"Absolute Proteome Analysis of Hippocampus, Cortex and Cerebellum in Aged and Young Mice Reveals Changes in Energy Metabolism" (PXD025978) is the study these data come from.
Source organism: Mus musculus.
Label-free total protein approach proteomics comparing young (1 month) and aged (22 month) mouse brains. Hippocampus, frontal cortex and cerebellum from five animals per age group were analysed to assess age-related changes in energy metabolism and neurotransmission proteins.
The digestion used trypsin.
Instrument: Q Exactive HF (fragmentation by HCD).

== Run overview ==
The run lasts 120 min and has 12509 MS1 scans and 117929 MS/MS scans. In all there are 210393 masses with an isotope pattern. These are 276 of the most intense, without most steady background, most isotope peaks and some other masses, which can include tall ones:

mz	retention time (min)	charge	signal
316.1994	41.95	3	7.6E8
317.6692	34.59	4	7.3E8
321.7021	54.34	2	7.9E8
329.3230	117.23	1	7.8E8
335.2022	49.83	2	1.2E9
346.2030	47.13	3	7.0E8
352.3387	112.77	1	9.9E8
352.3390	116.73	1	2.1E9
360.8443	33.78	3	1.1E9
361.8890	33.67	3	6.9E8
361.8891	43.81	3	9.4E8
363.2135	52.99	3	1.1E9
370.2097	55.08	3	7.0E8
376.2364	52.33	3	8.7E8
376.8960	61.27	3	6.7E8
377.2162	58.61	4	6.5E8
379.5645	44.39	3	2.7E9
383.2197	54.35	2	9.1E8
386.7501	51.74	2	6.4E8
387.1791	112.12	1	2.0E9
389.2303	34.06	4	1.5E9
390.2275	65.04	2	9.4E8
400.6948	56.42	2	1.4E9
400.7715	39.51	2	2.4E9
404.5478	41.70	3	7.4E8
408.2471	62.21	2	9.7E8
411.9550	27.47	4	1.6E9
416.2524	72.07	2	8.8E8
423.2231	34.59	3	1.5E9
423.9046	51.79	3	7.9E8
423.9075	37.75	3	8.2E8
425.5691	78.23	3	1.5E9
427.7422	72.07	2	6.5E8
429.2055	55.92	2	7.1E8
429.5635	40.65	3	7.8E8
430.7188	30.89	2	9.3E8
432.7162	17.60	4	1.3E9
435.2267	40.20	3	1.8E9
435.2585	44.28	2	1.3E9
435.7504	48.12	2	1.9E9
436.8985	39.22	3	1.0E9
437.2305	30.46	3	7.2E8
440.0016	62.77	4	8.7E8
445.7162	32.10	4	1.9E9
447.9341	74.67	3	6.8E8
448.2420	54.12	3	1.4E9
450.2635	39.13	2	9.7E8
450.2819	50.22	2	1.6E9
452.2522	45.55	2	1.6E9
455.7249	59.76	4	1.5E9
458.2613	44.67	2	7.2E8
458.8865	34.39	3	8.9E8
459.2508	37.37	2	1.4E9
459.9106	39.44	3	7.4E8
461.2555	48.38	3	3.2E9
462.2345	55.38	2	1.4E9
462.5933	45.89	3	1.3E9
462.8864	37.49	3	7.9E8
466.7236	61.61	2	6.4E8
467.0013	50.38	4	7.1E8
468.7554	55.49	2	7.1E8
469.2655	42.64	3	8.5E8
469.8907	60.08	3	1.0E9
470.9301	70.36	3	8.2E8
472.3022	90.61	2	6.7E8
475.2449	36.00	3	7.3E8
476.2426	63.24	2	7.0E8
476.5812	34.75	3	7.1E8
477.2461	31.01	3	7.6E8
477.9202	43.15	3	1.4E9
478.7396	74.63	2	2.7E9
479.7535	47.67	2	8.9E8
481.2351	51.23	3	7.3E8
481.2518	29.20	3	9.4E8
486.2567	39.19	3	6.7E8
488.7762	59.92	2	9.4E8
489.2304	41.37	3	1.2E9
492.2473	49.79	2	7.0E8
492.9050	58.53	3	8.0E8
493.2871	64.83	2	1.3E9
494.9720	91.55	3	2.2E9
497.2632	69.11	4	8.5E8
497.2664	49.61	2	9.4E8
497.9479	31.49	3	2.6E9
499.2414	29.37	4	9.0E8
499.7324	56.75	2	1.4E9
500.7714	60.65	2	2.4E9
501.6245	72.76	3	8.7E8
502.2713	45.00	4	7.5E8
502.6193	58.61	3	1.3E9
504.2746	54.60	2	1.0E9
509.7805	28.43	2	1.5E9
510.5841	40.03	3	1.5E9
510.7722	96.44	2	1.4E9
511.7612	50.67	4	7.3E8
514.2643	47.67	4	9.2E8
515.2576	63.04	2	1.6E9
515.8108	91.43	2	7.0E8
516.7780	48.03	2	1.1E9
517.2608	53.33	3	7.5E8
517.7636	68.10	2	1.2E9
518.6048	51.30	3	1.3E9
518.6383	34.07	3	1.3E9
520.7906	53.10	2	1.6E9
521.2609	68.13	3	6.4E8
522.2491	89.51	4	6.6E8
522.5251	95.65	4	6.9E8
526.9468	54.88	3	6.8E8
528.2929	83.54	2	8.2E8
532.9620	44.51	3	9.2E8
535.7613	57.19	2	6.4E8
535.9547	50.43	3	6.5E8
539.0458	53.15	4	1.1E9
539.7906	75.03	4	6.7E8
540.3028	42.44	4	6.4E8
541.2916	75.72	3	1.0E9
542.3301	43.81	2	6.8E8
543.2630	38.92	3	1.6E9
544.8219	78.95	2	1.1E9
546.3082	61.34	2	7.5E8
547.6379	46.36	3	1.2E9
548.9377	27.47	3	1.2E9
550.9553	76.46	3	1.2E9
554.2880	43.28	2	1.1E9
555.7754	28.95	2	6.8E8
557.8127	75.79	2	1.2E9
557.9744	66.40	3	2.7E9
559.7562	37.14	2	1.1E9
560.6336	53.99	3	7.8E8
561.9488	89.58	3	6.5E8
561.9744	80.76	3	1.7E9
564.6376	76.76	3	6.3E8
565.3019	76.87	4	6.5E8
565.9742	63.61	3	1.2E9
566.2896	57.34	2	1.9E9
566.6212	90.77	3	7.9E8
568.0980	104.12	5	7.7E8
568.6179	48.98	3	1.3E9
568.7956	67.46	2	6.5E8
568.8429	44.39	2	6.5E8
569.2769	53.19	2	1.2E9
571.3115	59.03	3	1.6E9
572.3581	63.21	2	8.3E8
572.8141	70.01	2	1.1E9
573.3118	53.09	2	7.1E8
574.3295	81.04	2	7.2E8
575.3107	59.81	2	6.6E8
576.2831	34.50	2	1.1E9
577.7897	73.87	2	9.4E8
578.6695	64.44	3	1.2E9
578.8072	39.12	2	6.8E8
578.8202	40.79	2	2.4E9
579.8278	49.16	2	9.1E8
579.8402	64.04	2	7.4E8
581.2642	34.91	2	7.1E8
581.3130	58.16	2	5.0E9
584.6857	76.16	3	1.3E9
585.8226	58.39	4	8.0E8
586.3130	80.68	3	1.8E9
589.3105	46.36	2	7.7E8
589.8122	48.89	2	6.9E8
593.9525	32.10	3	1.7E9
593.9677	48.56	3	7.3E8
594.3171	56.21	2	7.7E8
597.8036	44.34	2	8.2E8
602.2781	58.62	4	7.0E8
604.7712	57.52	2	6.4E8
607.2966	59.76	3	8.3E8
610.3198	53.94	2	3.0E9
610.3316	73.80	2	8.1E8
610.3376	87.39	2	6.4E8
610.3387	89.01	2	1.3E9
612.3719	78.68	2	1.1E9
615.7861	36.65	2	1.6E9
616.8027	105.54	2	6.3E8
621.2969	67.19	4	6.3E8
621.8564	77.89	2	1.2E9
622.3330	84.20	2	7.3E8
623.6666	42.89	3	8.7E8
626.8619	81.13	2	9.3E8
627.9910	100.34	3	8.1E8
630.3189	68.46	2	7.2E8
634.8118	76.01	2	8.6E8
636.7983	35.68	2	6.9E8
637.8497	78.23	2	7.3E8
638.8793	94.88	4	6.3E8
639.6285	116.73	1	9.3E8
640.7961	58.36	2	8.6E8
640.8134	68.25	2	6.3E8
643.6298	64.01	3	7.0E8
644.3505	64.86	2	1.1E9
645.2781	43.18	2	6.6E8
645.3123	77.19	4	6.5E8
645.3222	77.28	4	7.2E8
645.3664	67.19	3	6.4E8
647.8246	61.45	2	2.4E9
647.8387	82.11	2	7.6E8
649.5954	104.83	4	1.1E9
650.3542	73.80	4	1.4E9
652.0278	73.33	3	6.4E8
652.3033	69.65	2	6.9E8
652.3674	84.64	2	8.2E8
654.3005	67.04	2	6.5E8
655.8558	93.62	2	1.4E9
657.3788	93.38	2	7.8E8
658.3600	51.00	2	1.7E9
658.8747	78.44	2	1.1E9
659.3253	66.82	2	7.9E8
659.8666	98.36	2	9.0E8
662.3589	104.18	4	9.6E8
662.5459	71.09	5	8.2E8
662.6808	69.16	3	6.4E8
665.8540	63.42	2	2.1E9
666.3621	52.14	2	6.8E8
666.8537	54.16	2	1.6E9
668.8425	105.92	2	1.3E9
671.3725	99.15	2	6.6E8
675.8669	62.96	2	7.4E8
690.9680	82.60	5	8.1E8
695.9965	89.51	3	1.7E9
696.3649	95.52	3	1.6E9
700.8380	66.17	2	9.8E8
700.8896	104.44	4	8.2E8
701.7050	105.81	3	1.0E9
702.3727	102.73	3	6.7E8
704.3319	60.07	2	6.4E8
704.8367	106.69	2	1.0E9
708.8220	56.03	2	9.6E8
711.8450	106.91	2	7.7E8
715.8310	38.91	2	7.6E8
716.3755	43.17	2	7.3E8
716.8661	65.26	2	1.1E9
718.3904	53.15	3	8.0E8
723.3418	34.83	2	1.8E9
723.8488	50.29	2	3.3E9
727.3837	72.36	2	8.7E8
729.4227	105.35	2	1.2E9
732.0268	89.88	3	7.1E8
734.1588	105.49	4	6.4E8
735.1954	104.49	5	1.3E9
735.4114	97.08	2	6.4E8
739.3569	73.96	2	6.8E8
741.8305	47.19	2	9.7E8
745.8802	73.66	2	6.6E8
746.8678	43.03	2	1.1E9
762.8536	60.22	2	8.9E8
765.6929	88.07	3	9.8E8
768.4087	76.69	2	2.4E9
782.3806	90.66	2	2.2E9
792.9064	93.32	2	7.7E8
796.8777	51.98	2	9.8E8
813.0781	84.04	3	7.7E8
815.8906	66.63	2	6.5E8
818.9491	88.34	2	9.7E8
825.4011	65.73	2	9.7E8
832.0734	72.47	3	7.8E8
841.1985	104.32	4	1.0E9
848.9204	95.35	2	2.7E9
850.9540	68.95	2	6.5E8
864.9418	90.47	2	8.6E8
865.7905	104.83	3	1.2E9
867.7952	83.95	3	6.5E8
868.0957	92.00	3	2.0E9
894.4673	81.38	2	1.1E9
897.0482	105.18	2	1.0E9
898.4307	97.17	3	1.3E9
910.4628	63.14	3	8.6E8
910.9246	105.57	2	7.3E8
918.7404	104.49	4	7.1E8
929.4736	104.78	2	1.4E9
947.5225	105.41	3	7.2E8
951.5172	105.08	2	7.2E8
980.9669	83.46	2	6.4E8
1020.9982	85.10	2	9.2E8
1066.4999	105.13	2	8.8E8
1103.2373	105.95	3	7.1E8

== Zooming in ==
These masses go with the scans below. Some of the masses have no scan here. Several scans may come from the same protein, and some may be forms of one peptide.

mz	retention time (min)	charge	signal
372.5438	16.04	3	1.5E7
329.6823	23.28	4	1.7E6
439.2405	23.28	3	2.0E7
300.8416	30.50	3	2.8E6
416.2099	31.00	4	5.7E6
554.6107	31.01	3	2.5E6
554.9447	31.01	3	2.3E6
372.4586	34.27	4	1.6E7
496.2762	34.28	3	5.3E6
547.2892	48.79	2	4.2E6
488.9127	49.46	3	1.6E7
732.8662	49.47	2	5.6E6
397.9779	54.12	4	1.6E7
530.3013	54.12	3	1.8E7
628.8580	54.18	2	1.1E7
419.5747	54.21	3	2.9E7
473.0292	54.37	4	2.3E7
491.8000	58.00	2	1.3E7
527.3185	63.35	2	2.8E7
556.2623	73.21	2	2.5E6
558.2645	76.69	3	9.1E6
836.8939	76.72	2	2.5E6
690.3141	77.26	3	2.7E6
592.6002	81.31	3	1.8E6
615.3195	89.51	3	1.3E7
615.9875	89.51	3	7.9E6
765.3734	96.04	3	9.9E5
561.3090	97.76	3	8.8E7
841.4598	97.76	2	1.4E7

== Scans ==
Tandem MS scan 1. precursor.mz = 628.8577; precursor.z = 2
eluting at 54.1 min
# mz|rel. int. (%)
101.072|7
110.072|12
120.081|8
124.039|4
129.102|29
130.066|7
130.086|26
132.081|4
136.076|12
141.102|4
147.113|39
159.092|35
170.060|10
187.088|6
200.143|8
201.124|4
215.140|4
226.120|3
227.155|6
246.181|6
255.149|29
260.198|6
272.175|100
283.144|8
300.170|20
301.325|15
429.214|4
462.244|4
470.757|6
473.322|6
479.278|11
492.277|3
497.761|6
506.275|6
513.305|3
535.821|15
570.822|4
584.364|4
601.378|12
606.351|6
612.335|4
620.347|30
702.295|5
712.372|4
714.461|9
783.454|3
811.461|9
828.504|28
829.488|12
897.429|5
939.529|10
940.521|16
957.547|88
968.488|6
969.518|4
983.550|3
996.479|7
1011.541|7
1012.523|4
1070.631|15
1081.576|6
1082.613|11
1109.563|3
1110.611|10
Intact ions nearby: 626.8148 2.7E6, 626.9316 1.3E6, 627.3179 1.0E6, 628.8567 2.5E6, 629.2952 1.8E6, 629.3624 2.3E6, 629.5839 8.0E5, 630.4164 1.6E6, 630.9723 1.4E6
ID: WIENLQRAVK
How sure: near certain
Protein: Ras/Rap GTPase-activating protein SynGAP (Syngap1, F6SEU4)
Identified fragments:
147.113	y1
246.181	y2
473.322	y4
601.378	y5
714.461	y6
828.504	y7
957.547	y8
479.278	y8^2
1070.631	y9
535.821	y9^2
300.170	b2
429.214	b3
470.757	b7^2
1011.541	b8
506.275	b8^2
1110.611	b9
129.102	y1-18
130.086	y1-17
939.529	y8-18
940.521	y8-17
462.244	b7-17^2
497.761	b8-17^2
272.175	a2
1082.613	a9
620.347	parent-17^2
101.072	Q immonium
159.092	W immonium

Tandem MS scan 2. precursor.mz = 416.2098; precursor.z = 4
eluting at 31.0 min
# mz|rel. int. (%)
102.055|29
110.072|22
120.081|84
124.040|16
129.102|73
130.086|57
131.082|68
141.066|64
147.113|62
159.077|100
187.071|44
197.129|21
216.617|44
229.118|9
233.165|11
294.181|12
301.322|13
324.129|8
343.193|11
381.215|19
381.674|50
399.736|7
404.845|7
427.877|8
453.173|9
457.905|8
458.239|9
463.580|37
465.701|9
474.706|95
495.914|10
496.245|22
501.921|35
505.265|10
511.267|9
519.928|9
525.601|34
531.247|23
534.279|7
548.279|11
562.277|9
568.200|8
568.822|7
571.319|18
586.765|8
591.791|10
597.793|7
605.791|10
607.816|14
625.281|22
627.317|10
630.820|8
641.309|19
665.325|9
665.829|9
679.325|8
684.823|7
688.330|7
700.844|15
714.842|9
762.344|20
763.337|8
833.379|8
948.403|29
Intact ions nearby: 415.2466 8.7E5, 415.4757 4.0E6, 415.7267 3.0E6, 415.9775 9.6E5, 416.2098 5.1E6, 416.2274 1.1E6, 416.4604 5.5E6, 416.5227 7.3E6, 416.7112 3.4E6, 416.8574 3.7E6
ID: SADHDRARLMQSFK
How sure: very likely
Protein: Ras/Rap GTPase-activating protein SynGAP (Syngap1, F6SEU4)
Identified fragments:
147.113	y1
294.181	y2
381.215	y3
568.822	y9^2
463.580	y11^3
501.921	y12^3
525.601	y13^3
159.077	b2
641.309	b11^2
427.877	b11^3
684.823	b12^2
129.102	y1-18
130.086	y1-17
141.066	b2-18
131.082	a2
324.129	int(ADH)
110.072	H immonium
120.081	F immonium
Probable second peptide in the scan: GEIDAHEDSFK, 3+, precursor 416.52. Ions: b2 187.071, y5 625.281, y6 762.344, y7 833.379, y8 948.403

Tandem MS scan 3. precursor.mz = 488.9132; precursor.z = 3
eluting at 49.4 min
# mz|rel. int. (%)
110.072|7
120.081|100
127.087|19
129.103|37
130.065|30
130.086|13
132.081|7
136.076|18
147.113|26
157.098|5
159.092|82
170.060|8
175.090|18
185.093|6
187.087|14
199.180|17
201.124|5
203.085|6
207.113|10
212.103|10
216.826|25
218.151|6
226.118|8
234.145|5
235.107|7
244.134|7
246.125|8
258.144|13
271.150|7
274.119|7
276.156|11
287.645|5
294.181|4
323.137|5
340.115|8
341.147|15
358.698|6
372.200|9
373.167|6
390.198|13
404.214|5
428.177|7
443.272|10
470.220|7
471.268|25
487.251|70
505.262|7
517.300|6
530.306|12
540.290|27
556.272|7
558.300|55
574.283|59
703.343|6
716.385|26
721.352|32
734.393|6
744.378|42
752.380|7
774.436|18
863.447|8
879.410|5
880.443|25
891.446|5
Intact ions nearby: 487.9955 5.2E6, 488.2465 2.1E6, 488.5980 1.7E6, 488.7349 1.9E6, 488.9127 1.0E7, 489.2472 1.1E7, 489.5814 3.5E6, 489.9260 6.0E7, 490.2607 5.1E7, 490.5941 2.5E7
ID: NRTVSWFSPNEK
How sure: near certain
Protein: Leukocyte surface antigen CD47 (Cd47, Q61735)
Identified fragments:
147.113	y1
276.156	y2
390.198	y3
487.251	y4
574.283	y5
287.645	y5^2
721.352	y6
271.150	b2
372.200	b3
471.268	b4
558.300	b5
744.378	b6
891.446	b7
129.103	y1-18
130.086	y1-17
258.144	y2-18
373.167	y3-17
187.087	y3-17^2
470.220	y4-17
556.272	y5-18
703.343	y6-18
540.290	b5-18
443.272	a4
530.306	a5
716.385	a6
863.447	a7
157.098	int(SP-28)
185.093	int(SP)
201.124	int(TV)
207.113	int(FS-28)
212.103	int(PN)
235.107	int(FS)
246.125	int(SW-28)
274.119	int(SW)
323.137	int(PNE-18)
341.147	int(PNE)
428.177	int(SPNE)
120.081	F immonium
159.092	W immonium

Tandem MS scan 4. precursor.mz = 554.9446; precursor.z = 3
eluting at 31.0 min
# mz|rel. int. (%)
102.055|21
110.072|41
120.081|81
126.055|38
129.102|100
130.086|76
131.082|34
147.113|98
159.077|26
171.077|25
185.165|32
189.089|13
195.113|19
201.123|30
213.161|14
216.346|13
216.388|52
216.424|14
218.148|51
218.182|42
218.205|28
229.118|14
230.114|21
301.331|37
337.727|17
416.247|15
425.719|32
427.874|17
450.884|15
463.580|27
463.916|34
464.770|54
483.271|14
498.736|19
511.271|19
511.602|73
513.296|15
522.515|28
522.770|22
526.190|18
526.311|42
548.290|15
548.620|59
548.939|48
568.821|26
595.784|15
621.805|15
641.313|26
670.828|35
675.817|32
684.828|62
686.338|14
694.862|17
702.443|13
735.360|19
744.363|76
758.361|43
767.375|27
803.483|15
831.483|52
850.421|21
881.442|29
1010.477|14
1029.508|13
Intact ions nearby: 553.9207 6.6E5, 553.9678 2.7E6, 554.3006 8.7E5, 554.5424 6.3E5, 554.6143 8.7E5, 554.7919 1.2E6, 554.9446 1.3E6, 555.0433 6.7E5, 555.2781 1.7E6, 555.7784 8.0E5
ID: SADHDRARLMQSFK with an M+1 precursor
How sure: likely
Protein: Ras/Rap GTPase-activating protein SynGAP (Syngap1, F6SEU4), if the peptide is right
Identified fragments:
147.113	y1
568.821	y9^2
694.862	y11^2
463.580	y11^3
159.077	b2
526.190	b5
641.313	b11^2
684.828	b12^2
758.361	b13^2
129.102	y1-18
130.086	y1-17
675.817	b12-18^2
131.082	a2
548.939	parent-17^3
110.072	H immonium
120.081	F immonium
463.916	y11^3 13C

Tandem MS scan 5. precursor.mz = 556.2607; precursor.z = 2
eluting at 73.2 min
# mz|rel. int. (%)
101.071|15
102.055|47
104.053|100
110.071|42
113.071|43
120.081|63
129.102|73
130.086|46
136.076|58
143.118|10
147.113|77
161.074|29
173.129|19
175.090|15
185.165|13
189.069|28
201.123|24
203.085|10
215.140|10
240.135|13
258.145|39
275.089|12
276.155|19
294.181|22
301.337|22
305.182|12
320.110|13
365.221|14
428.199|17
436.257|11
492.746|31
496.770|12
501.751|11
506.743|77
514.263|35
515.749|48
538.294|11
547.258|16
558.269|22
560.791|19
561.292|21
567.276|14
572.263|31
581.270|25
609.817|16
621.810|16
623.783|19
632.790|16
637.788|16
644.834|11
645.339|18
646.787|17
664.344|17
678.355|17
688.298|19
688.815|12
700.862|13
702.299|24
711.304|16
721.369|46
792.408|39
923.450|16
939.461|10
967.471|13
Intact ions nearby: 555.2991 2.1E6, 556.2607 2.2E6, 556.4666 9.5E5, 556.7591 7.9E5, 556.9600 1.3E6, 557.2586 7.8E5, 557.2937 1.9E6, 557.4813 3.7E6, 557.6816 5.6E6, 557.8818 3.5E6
ID: GMMAGPMAAFK
How sure: near certain
Protein: Cytokine-like nuclear factor N-PAC (Glyr1, Q922P9)
Identified fragments:
147.113	y1
294.181	y2
365.221	y3
436.257	y4
664.344	y6
721.369	y7
792.408	y8
923.450	y9
189.069	b2
320.110	b3
129.102	y1-18
130.086	y1-17
161.074	a2
547.258	parent-18^2
104.053	M immonium
120.081	F immonium

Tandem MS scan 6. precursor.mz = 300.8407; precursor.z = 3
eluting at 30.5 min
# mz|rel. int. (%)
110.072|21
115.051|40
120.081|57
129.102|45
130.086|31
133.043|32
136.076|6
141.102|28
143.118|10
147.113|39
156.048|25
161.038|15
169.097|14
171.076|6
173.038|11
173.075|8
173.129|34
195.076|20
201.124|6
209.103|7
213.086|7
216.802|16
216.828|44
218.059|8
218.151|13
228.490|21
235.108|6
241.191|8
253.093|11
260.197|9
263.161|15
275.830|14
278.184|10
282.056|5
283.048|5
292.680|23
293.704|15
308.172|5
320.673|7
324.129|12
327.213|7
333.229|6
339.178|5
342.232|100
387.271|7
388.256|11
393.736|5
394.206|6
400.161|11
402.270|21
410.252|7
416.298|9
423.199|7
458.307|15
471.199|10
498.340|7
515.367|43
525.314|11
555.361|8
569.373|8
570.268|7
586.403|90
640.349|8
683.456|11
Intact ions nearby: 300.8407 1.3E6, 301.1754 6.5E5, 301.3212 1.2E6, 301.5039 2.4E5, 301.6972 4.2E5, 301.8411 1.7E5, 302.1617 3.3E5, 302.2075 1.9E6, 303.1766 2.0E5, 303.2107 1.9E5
ID: GGCPAVRLK
How sure: near certain
Protein: Ras/Rap GTPase-activating protein SynGAP (Syngap1, F6SEU4)
Identified fragments:
147.113	y1
260.197	y2
416.298	y3
515.367	y4
586.403	y5
293.704	y5^2
683.456	y6
342.232	y6^2
228.490	y6^3
393.736	y7^2
115.051	b2
218.059	b3
129.102	y1-18
130.086	y1-17
498.340	y4-17
569.373	y5-17
327.213	int(AVR)

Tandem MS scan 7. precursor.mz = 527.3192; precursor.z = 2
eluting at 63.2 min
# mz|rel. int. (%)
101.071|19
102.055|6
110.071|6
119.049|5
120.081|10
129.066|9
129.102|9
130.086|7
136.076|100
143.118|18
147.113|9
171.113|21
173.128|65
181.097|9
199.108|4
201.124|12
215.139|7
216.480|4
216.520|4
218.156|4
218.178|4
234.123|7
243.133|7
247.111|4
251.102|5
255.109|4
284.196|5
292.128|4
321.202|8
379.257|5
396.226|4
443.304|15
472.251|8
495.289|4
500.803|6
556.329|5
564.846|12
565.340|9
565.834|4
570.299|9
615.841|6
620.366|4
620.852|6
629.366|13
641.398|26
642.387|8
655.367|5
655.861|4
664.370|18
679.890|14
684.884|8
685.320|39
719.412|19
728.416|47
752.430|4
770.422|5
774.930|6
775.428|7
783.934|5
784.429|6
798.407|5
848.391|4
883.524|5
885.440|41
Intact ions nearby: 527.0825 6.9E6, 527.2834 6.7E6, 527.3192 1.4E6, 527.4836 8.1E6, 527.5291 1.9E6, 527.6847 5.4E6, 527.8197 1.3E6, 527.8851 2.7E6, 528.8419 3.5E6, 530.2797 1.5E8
ID: AVLEPALNVK
How sure: toss-up
Protein: Ras/Rap GTPase-activating protein SynGAP (Syngap1, F6SEU4), if the peptide is right
Identified fragments:
147.113	y1
641.398	y6
321.202	y6^2
883.524	y8
171.113	b2
284.196	b3
129.102	y1-18
130.086	y1-17
752.430	y7-18
143.118	a2
102.055	E immonium

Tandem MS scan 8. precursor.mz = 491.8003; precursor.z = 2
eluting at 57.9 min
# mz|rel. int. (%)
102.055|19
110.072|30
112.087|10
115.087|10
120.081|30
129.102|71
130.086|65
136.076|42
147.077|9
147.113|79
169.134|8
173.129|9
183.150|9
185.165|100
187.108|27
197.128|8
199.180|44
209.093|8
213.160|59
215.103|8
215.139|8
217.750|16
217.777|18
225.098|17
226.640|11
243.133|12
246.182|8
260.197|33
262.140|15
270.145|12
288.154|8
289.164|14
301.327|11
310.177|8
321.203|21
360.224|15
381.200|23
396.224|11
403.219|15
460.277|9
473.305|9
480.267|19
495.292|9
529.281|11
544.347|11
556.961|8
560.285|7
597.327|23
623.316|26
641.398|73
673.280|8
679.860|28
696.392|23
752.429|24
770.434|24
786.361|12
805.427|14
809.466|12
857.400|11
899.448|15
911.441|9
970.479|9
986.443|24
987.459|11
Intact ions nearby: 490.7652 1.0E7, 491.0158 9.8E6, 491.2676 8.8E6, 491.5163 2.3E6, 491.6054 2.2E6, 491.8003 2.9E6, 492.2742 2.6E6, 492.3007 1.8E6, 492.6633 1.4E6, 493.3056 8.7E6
ID: VLEPALNVK
How sure: near certain
Protein: Ras/Rap GTPase-activating protein SynGAP (Syngap1, F6SEU4)
Identified fragments:
147.113	y1
246.182	y2
360.224	y3
473.305	y4
544.347	y5
641.398	y6
321.203	y6^2
770.434	y7
213.160	b2
129.102	y1-18
130.086	y1-17
752.429	y7-18
185.165	a2
396.224	int(PALN)
495.292	int(PALNV)
102.055	E immonium

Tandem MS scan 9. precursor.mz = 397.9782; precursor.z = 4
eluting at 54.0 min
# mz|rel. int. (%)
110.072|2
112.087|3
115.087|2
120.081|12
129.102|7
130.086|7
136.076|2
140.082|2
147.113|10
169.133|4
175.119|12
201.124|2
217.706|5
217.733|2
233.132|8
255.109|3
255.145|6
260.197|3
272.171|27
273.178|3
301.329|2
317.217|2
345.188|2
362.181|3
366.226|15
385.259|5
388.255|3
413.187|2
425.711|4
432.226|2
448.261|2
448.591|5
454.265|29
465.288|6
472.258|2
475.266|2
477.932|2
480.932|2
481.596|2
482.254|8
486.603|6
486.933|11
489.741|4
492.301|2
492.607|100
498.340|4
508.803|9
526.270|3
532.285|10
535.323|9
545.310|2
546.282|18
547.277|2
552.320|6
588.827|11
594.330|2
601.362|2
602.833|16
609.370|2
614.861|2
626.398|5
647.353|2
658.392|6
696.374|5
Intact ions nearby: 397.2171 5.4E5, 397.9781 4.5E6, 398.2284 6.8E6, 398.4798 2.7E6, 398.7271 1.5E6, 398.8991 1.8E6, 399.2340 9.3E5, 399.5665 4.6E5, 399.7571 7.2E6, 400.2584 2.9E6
ID: LDRTSSFRQILPR
How sure: near certain
Protein: Ras/Rap GTPase-activating protein SynGAP (Syngap1, F6SEU4)
Identified fragments:
175.119	y1
272.171	y2
385.259	y3
498.340	y4
626.398	y5
465.288	y7^2
508.803	y8^2
552.320	y9^2
454.265	y11^3
492.607	y12^3
482.254	b8^2
546.282	b9^2
255.145	y2-17
609.370	y5-17
594.330	y10-17^2
201.124	a2
345.188	int(RTS)
112.087	R-17 immonium
120.081	F immonium

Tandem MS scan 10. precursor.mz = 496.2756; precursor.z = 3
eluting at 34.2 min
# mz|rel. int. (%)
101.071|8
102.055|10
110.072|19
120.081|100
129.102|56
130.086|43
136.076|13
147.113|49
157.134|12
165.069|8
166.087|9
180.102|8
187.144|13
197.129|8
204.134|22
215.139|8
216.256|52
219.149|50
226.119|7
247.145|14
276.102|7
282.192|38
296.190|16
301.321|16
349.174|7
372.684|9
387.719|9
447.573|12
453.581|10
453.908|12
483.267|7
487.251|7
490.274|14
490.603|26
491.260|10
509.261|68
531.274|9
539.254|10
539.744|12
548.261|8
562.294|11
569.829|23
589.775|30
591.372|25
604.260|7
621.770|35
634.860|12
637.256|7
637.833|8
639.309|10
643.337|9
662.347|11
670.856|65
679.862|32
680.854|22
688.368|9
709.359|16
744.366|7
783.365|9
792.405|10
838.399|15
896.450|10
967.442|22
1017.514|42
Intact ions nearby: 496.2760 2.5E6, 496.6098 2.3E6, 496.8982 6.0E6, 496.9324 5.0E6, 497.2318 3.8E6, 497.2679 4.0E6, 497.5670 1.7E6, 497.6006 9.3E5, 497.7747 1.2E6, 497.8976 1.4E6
ID: ALRLHLYRDSDK
How sure: very likely
Protein: Ras/Rap GTPase-activating protein SynGAP (Syngap1, F6SEU4)
Identified fragments:
147.113	y1
349.174	y3
783.365	y6
896.450	y7
591.372	b5
296.190	b5^2
569.829	b9^2
670.856	b11^2
129.102	y1-18
130.086	y1-17
166.087	y3-18^2
643.337	y10-17^2
219.149	b4-17^2
662.347	b11-17^2
157.134	a2
490.274	parent-18^3
490.603	parent-17^3
110.072	H immonium
136.076	Y immonium

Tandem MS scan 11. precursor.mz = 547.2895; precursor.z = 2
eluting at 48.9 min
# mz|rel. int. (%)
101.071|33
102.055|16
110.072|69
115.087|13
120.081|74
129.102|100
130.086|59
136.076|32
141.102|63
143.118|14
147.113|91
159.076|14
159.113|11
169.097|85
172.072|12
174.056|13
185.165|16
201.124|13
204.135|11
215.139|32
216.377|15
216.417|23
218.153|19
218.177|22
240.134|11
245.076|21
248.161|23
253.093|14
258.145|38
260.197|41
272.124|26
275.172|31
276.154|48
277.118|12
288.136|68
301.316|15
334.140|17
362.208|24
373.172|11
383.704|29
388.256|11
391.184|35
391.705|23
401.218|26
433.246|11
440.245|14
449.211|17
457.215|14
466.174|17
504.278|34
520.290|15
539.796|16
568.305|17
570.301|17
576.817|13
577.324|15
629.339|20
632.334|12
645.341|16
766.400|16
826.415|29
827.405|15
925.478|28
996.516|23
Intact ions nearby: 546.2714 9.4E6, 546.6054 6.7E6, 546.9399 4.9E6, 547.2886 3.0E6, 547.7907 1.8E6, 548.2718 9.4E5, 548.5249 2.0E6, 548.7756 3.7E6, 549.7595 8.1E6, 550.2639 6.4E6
ID: PAVCYQAITK
How sure: near certain
Protein: Cytokine-like nuclear factor N-PAC (Glyr1, Q922P9)
Identified fragments:
147.113	y1
248.161	y2
362.208	y6^2
826.415	y7
925.478	y8
996.516	y9
169.097	b2
129.102	y1-18
130.086	y1-17
141.102	a2
466.174	int(CYQA)
101.071	Q immonium
136.076	Y immonium

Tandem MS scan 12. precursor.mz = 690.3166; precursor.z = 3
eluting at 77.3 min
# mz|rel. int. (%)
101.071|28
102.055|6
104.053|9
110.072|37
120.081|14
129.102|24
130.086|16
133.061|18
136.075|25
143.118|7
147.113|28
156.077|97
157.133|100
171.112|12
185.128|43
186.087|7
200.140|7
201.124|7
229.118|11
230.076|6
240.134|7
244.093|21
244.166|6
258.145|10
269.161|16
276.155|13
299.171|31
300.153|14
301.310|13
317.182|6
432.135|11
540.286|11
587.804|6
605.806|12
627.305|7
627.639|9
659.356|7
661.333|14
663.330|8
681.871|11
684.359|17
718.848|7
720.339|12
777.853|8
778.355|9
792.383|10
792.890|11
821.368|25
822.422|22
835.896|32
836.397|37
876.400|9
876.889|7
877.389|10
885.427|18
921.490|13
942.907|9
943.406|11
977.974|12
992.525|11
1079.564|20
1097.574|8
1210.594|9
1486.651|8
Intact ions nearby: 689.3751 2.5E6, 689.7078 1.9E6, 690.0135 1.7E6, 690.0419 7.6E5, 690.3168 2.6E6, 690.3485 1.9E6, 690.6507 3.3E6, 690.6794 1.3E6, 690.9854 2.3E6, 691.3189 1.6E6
ID: ALDQSDNDMSAVYRAYIH
How sure: near certain
Protein: Cytokine-like nuclear factor N-PAC (Glyr1, Q922P9)
Identified fragments:
156.077	y1
269.161	y2
659.356	y5
822.422	y6
921.490	y7
992.525	y8
1079.564	y9
540.286	y9^2
1210.594	y10
605.806	y10^2
663.330	y11^2
720.339	y12^2
777.853	y13^2
821.368	y14^2
942.907	y16^2
185.128	b2
300.153	b3
876.400	y15-18^2
876.889	y15-17^2
157.133	a2
143.118	int(AV-28)
171.112	int(AV)
201.124	int(LD-28)
229.118	int(LD)
230.076	int(DN)
240.134	int(SAV-18)
244.093	int(DQ)
258.145	int(SAV)
432.135	int(SDND)
101.071	Q immonium
104.053	M immonium
110.072	H immonium
136.075	Y immonium
778.355	y13^2 13C
877.389	y15-17^2 13C
943.406	y16^2 13C

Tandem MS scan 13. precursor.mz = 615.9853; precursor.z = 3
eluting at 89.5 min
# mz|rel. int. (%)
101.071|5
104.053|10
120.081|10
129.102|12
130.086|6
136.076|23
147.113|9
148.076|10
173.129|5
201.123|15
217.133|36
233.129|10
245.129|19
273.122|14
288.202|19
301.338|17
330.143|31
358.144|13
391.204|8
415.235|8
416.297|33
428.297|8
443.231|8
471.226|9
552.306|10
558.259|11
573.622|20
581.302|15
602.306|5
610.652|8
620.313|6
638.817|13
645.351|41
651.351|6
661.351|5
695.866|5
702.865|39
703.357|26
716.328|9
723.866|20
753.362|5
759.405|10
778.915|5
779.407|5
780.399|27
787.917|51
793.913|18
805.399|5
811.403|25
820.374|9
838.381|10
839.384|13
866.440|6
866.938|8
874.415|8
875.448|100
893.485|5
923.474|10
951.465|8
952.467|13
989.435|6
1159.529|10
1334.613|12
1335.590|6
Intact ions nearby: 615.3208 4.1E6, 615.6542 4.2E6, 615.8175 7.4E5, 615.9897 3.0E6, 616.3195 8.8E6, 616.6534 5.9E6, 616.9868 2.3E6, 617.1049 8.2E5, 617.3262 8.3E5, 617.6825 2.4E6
ID: ARYQTMSILPMELYK with an M+2 precursor
How sure: near certain
Protein: Ras/Rap GTPase-activating protein SynGAP (Syngap1, F6SEU4)
Identified fragments:
147.113	y1
552.306	y4
780.399	y6
893.485	y7
391.204	b3
620.313	b5
838.381	b7
951.465	b8
581.302	b10^2
129.102	y1-18
130.086	y1-17
602.306	b5-18
820.374	b7-18
923.474	a8
101.071	Q immonium
104.053	M immonium
136.076	Y immonium
839.384	b7 13C
952.467	b8 13C

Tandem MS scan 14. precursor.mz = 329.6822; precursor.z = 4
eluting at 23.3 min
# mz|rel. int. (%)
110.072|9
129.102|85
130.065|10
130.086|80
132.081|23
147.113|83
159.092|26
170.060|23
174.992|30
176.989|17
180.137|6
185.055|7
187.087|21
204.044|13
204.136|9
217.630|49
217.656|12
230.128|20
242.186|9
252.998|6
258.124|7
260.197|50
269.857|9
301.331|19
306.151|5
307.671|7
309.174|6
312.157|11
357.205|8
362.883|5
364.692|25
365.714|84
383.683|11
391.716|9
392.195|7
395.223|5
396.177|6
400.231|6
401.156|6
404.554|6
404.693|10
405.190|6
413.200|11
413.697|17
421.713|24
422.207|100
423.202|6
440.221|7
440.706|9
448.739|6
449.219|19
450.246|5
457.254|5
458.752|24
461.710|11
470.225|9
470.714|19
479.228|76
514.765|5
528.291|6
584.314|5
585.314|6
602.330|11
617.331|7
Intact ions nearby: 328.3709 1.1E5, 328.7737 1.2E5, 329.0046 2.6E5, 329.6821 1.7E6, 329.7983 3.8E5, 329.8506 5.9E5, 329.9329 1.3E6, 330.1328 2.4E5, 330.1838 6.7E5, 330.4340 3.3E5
ID: DNSRRVDNVLK
How sure: near certain
Protein: Ras/Rap GTPase-activating protein SynGAP (Syngap1, F6SEU4)
Identified fragments:
147.113	y1
260.197	y2
180.137	y3^2
362.883	y9^3
364.692	b6^2
422.207	b7^2
479.228	b8^2
129.102	y1-18
130.086	y1-17
242.186	y2-18
306.151	b5-18^2
413.200	b7-18^2
413.697	b7-17^2
470.225	b8-18^2
470.714	b8-17^2

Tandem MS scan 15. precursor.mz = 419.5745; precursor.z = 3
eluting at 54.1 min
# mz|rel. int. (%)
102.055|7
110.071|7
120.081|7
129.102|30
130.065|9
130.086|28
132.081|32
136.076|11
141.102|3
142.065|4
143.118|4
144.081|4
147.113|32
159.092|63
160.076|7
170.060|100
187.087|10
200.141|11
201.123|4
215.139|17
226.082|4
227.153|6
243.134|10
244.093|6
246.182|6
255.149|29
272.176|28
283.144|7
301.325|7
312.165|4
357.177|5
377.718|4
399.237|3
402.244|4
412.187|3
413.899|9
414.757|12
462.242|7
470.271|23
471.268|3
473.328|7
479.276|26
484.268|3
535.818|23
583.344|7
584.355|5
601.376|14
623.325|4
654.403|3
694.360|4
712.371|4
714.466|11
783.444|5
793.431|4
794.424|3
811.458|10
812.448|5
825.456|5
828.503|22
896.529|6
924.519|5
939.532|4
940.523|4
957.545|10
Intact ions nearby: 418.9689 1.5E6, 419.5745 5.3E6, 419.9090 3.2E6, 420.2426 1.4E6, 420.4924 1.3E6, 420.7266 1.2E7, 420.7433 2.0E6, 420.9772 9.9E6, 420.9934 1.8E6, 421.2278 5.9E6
Same neutral mass as scan 1, in a different charge state and at about the same time. Shared peaks include that scan's y1, y2, y5, y6, y7, y8, y8^2 and y9^2.
ID: WIENLQRAVK
How sure: near certain
Protein: Ras/Rap GTPase-activating protein SynGAP (Syngap1, F6SEU4)
Identified fragments:
147.113	y1
246.182	y2
601.376	y5
714.466	y6
828.503	y7
414.757	y7^2
957.545	y8
479.276	y8^2
535.818	y9^2
129.102	y1-18
130.086	y1-17
584.355	y5-17
939.532	y8-18
940.523	y8-17
470.271	y8-18^2
462.242	b7-17^2
272.176	a2
413.899	parent-17^3
215.139	int(IE-28)
226.082	int(EN-18)
243.134	int(IE)
244.093	int(EN)
357.177	int(IEN)
102.055	E immonium
159.092	W immonium

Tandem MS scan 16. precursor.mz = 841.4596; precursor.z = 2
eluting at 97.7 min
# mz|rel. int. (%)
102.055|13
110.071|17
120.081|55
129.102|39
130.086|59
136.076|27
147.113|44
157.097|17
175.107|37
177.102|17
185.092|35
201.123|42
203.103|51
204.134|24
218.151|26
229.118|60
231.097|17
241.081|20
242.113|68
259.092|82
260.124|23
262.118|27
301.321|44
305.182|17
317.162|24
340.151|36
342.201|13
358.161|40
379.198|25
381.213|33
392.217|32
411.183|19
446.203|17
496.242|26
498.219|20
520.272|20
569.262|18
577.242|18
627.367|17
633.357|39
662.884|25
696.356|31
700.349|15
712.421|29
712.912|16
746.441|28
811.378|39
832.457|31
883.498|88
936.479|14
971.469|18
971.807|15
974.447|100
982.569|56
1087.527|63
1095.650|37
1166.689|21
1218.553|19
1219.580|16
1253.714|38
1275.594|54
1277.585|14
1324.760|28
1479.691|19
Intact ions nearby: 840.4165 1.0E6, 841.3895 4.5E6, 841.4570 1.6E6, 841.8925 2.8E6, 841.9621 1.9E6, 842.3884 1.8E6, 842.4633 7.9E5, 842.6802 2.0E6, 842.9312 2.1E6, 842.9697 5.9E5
ID: EEVASALVHILQSTGK
How sure: near certain
Protein: Ras/Rap GTPase-activating protein SynGAP (Syngap1, F6SEU4)
Identified fragments:
147.113	y1
204.134	y2
305.182	y3
392.217	y4
520.272	y5
633.357	y6
746.441	y7
883.498	y8
982.569	y9
1095.650	y10
1166.689	y11
1253.714	y12
627.367	y12^2
1324.760	y13
662.884	y13^2
712.421	y14^2
259.092	b2
358.161	b3
700.349	b7
936.479	b9
129.102	y1-18
130.086	y1-17
241.081	b2-18
340.151	b3-18
411.183	b4-18
498.219	b5-18
569.262	b6-18
102.055	a1
231.097	a2
832.457	parent-18^2
201.123	int(EV-28)
229.118	int(EV)
110.071	H immonium
Probable second peptide in the scan: TTGFGMIYDSLDYAK, 2+, precursor 841.39. Ions: b2 203.103, y2 218.151, b3 260.124, y3 381.213, y4 496.242, y6 696.356, y7 811.378, y8 974.447, y9 1087.527, y11 1275.594, y13 1479.691

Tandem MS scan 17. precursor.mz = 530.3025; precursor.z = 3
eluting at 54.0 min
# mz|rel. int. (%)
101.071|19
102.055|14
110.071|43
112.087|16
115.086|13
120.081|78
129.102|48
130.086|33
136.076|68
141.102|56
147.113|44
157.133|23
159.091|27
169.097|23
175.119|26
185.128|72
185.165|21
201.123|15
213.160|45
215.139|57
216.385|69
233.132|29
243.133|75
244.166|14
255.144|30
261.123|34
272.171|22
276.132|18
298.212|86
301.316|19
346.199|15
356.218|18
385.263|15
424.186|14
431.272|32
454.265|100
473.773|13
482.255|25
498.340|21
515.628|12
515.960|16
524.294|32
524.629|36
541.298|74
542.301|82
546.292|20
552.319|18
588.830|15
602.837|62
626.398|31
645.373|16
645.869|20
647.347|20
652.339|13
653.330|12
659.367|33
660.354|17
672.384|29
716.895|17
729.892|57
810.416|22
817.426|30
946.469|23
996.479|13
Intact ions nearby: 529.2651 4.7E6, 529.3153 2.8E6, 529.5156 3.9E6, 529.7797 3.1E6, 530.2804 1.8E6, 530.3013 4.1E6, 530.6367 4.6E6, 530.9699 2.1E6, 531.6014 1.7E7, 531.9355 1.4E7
The same neutral mass as scan 9, at another charge and at about the same time. Shared peaks include that scan's b8^2, b9^2, y1, y2, y4, y5, y9^2 and y11^3.
ID: LDRTSSFRQILPR
How sure: near certain
Protein: Ras/Rap GTPase-activating protein SynGAP (Syngap1, F6SEU4)
Identified fragments:
175.119	y1
272.171	y2
498.340	y4
626.398	y5
552.319	y9^2
454.265	y11^3
482.255	b8^2
546.292	b9^2
659.367	b11^2
255.144	y2-17
672.384	y11-17^2
729.892	y12-17^2
946.469	b8-17
201.123	a2
524.294	parent-18^3
524.629	parent-17^3
101.071	Q immonium
112.087	R-17 immonium
120.081	F immonium

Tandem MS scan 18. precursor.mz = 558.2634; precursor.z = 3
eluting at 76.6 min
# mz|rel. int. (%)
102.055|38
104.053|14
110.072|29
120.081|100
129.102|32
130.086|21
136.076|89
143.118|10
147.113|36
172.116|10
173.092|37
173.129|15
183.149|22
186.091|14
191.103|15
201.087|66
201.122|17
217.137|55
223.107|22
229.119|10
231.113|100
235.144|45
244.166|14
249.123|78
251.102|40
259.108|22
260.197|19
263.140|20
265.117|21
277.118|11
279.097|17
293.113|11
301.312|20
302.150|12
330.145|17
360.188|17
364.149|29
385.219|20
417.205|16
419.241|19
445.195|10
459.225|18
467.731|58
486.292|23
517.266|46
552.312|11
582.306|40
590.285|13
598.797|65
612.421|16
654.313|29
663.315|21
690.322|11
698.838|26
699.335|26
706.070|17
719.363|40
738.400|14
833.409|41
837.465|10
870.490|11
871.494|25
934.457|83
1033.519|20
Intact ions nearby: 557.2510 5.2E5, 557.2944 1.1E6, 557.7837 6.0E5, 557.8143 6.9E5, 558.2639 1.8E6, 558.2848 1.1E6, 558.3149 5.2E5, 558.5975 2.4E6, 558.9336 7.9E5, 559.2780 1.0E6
ID: EFAEYVTNHYRML
How sure: near certain
Protein: Ras/Rap GTPase-activating protein SynGAP (Syngap1, F6SEU4)
Identified fragments:
263.140	y2
419.241	y3
582.306	y4
719.363	y5
360.188	y5^2
833.409	y6
417.205	y6^2
934.457	y7
467.731	y7^2
1033.519	y8
517.266	y8^2
598.797	y9^2
663.315	y10^2
698.838	y11^2
277.118	b2
459.225	y7-17^2
590.285	y9-17^2
654.313	y10-18^2
690.322	y11-17^2
259.108	b2-18
330.145	b3-18
102.055	a1
249.123	a2
173.092	int(AE-28)
173.129	int(VT-28)
201.087	int(AE)
201.122	int(VT)
265.117	int(EY-28)
293.113	int(EY)
364.149	int(AEY)
104.053	M immonium
110.072	H immonium
120.081	F immonium
136.076	Y immonium
699.335	y11^2 13C

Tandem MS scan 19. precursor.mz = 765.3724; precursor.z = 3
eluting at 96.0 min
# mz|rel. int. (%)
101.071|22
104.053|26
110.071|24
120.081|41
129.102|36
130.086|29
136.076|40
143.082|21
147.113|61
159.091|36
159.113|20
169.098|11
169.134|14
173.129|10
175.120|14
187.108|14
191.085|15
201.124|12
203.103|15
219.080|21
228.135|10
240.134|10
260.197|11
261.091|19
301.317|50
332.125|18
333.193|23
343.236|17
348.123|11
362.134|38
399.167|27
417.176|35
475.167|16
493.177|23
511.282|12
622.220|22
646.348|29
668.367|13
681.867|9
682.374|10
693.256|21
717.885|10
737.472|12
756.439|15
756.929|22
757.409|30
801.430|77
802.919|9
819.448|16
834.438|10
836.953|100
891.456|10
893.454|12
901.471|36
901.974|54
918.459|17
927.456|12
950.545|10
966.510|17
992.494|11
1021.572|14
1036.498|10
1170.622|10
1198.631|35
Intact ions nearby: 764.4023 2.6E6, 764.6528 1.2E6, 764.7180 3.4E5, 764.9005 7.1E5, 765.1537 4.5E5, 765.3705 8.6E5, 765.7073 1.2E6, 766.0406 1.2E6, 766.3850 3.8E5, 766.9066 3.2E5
ID: [Gln->pyro-Glu]-QYSMEAAPAAPFRPSQGFLSR
How sure: very likely
Protein: Ras/Rap GTPase-activating protein SynGAP (Syngap1, F6SEU4)
Identified fragments:
175.120	y1
646.348	y11^2
681.867	y12^2
801.430	y15^2
836.953	y16^2
901.471	y17^2
362.134	b3
493.177	b4
622.220	b5
693.256	b6
475.167	b4-18
240.134	int(AAP)
332.125	int(MEA)
348.123	int(SME)
101.071	Q immonium
104.053	M immonium
120.081	F immonium
136.076	Y immonium
682.374	y12^2 13C
901.974	y17^2 13C

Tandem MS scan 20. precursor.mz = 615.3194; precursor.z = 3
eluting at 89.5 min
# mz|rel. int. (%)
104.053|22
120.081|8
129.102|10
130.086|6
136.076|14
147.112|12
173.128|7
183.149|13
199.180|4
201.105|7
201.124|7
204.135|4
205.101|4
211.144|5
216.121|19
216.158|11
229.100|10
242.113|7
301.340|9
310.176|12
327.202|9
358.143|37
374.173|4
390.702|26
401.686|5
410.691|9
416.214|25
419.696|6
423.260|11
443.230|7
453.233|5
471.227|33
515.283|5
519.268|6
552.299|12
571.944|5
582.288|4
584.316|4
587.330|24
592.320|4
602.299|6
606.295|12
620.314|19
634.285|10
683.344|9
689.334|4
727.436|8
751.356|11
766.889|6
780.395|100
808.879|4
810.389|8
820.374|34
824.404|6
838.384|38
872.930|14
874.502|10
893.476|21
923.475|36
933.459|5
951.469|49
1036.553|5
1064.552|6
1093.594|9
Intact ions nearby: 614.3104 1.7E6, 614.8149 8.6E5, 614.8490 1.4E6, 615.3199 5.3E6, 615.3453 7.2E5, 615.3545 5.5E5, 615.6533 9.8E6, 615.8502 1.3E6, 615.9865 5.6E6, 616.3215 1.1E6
ID: ARYQTMSILPMELYK
How sure: near certain
Protein: Ras/Rap GTPase-activating protein SynGAP (Syngap1, F6SEU4)
Identified fragments:
147.112	y1
310.176	y2
423.260	y3
552.299	y4
683.344	y5
780.395	y6
390.702	y6^2
893.476	y7
1093.594	y9
519.268	b4
620.314	b5
751.356	b6
838.384	b7
419.696	b7^2
951.469	b8
1064.552	b9
129.102	y1-18
130.086	y1-17
602.299	b5-18
820.374	b7-18
410.691	b7-18^2
933.459	b8-18
592.320	a5
810.389	a7
923.475	a8
1036.553	a9
173.128	int(SI-28)
183.149	int(LP-28)
201.105	int(PM-28)
201.124	int(SI)
211.144	int(LP)
229.100	int(PM)
358.143	int(PME)
374.173	int(MEL)
471.227	int(LPME)
634.285	int(PMELY)
104.053	M immonium
136.076	Y immonium

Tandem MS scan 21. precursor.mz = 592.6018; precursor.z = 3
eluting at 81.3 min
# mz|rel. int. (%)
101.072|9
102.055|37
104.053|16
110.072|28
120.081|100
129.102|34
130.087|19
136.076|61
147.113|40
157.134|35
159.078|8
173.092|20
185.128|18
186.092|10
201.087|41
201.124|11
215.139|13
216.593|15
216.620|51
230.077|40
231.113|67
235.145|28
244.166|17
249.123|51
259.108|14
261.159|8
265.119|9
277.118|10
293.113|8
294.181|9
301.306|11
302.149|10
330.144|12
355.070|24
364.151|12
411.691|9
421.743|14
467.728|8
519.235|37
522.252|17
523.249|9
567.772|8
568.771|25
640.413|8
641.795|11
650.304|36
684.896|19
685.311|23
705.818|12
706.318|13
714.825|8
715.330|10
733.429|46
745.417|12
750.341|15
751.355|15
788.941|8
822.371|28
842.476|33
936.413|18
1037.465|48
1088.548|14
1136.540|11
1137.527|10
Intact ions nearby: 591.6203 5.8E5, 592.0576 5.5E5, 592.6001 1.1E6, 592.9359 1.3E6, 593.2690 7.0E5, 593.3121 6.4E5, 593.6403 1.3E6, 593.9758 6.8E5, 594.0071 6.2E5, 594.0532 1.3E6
Against scan 18, the neutral mass is about 103.02 Da heavier. Shared peaks include that scan's b2. Shifted by that mass, divided by the ion's charge: scan 18's y3 to 522.252 (y4 here), y4 to 685.311 (y5 here), y5 to 822.371 (y6 here), y5^2 to 411.691 (y6^2 here), y6 to 936.413 (y7 here).
ID: EFAEYVTNHYRMLC
How sure: near certain
Protein: Ras/Rap GTPase-activating protein SynGAP (Syngap1, F6SEU4)
Identified fragments:
522.252	y4
685.311	y5
822.371	y6
411.691	y6^2
936.413	y7
1037.465	y8
519.235	y8^2
1136.540	y9
568.771	y9^2
650.304	y10^2
714.825	y11^2
750.341	y12^2
277.118	b2
705.818	b11^2
641.795	y10-17^2
706.318	y11-17^2
259.108	b2-18
330.144	b3-18
102.055	a1
249.123	a2
173.092	int(AE-28)
201.087	int(AE)
201.124	int(VT)
265.119	int(EY-28)
293.113	int(EY)
364.151	int(AEY)
104.053	M immonium
110.072	H immonium
120.081	F immonium
136.076	Y immonium
715.330	y11^2 13C

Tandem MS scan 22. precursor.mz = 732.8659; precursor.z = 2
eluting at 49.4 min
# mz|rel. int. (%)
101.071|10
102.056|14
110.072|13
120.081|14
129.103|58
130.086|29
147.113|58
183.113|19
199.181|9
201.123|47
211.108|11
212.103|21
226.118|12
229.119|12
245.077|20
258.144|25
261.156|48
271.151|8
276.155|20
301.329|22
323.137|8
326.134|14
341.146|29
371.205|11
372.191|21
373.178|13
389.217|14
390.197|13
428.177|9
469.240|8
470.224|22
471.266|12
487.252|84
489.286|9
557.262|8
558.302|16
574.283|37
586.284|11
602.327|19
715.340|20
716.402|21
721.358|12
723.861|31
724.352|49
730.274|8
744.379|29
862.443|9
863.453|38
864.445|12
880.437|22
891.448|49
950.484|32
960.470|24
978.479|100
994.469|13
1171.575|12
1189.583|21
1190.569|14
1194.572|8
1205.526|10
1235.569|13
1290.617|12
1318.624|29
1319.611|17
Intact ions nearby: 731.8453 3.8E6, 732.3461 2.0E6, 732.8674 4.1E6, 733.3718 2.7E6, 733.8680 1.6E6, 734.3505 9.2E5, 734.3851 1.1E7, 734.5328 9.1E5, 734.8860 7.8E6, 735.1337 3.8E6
Same neutral mass as scan 3, in a different charge state and at about the same time. Shared peaks include that scan's b6, b7, y1, y2, y3, y4, y5 and y6.
ID: NRTVSWFSPNEK
How sure: near certain
Protein: Leukocyte surface antigen CD47 (Cd47, Q61735)
Identified fragments:
147.113	y1
276.155	y2
390.197	y3
487.252	y4
574.283	y5
721.358	y6
994.469	y8
1194.572	y10
271.151	b2
471.266	b4
558.302	b5
744.379	b6
891.448	b7
978.479	b8
1189.583	b10
1318.624	b11
129.103	y1-18
130.086	y1-17
258.144	y2-18
372.191	y3-18
373.178	y3-17
469.240	y4-18
470.224	y4-17
557.262	y5-17
960.470	b8-18
1171.575	b10-18
586.284	b10-18^2
863.453	a7
950.484	a8
1290.617	a11
723.861	parent-18^2
724.352	parent-17^2
183.113	int(TV-18)
201.123	int(TV)
212.103	int(PN)
323.137	int(PNE-18)
341.146	int(PNE)
428.177	int(SPNE)
102.056	E immonium
120.081	F immonium

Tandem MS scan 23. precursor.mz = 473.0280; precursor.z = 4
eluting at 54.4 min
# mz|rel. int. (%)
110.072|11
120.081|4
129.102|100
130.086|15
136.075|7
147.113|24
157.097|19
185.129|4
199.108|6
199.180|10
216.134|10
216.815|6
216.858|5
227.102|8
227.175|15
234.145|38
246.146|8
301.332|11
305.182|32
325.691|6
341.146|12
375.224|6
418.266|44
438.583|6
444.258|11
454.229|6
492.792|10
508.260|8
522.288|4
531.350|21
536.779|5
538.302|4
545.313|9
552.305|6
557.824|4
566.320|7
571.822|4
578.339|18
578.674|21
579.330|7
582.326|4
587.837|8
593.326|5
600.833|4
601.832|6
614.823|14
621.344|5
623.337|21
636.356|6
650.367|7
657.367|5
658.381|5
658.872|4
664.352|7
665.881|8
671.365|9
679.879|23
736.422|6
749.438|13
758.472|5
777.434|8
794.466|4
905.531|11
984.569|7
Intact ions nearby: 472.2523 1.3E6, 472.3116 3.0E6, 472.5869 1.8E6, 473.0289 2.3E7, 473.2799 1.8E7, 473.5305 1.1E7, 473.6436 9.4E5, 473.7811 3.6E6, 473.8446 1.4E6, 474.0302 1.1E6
ID: IGFLGLGLMGSGIVSNLLK
How sure: toss-up
Protein: Cytokine-like nuclear factor N-PAC (Glyr1, Q922P9), if the peptide is right
Identified fragments:
147.113	y1
658.381	b7
129.102	y1-18
130.086	y1-17
636.356	y13-17^2
120.081	F immonium

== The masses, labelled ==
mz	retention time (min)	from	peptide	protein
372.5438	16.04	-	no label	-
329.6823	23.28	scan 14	DNSRRVDNVLK	Syngap1
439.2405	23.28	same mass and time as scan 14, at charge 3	DNSRRVDNVLK	Syngap1
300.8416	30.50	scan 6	GGCPAVRLK	Syngap1
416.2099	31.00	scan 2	SADHDRARLMQSFK	Syngap1
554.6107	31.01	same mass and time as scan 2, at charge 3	SADHDRARLMQSFK	Syngap1
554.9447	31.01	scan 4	SADHDRARLMQSFK with an M+1 precursor (uncertain)	Syngap1, if the peptide is right
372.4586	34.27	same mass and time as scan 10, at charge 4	ALRLHLYRDSDK	Syngap1
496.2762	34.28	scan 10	ALRLHLYRDSDK	Syngap1
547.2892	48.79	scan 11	PAVCYQAITK	Glyr1
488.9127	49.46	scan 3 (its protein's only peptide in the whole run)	NRTVSWFSPNEK	Cd47 (rests on one peptide)
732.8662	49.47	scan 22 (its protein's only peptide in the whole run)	NRTVSWFSPNEK	Cd47 (rests on one peptide)
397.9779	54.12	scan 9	LDRTSSFRQILPR	Syngap1
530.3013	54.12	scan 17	LDRTSSFRQILPR	Syngap1
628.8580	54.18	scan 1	WIENLQRAVK	Syngap1
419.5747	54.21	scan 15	WIENLQRAVK	Syngap1
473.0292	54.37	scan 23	IGFLGLGLMGSGIVSNLLK (uncertain)	Glyr1, if the peptide is right
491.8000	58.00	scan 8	VLEPALNVK	Syngap1
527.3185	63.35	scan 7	AVLEPALNVK (only a guess)	Syngap1, if the peptide is right
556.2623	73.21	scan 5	GMMAGPMAAFK	Glyr1
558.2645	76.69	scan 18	EFAEYVTNHYRML	Syngap1
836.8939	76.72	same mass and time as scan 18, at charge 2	EFAEYVTNHYRML	Syngap1
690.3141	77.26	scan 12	ALDQSDNDMSAVYRAYIH	Glyr1
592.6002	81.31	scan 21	EFAEYVTNHYRMLC	Syngap1
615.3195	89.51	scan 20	ARYQTMSILPMELYK	Syngap1
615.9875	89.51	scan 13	ARYQTMSILPMELYK with an M+2 precursor	Syngap1
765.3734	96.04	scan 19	[Gln->pyro-Glu]-QYSMEAAPAAPFRPSQGFLSR	Syngap1
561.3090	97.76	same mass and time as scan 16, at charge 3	EEVASALVHILQSTGK	Syngap1
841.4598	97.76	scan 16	EEVASALVHILQSTGK	Syngap1

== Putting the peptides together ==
- Scans 1, 2, 6, 8, 9, 10, 13, 14, 15, 16, 17, 18, 19, 20 and 21: 12 peptides of Ras/Rap GTPase-activating protein SynGAP (Syngap1, F6SEU4). These scans cover residues 115-135, 150-162, 165-178, 242-251, 255-265, 322-333, 395-432, 434-442 and 445-460 of its 1340 residues. Scans 4 and 7 may belong here too.
- Scans 5, 11 and 12: 3 peptides of Cytokine-like nuclear factor N-PAC (Glyr1, Q922P9). These scans cover residues 190-200, 227-236 and 529-546 of its 546 residues. Scan 23 may belong here too.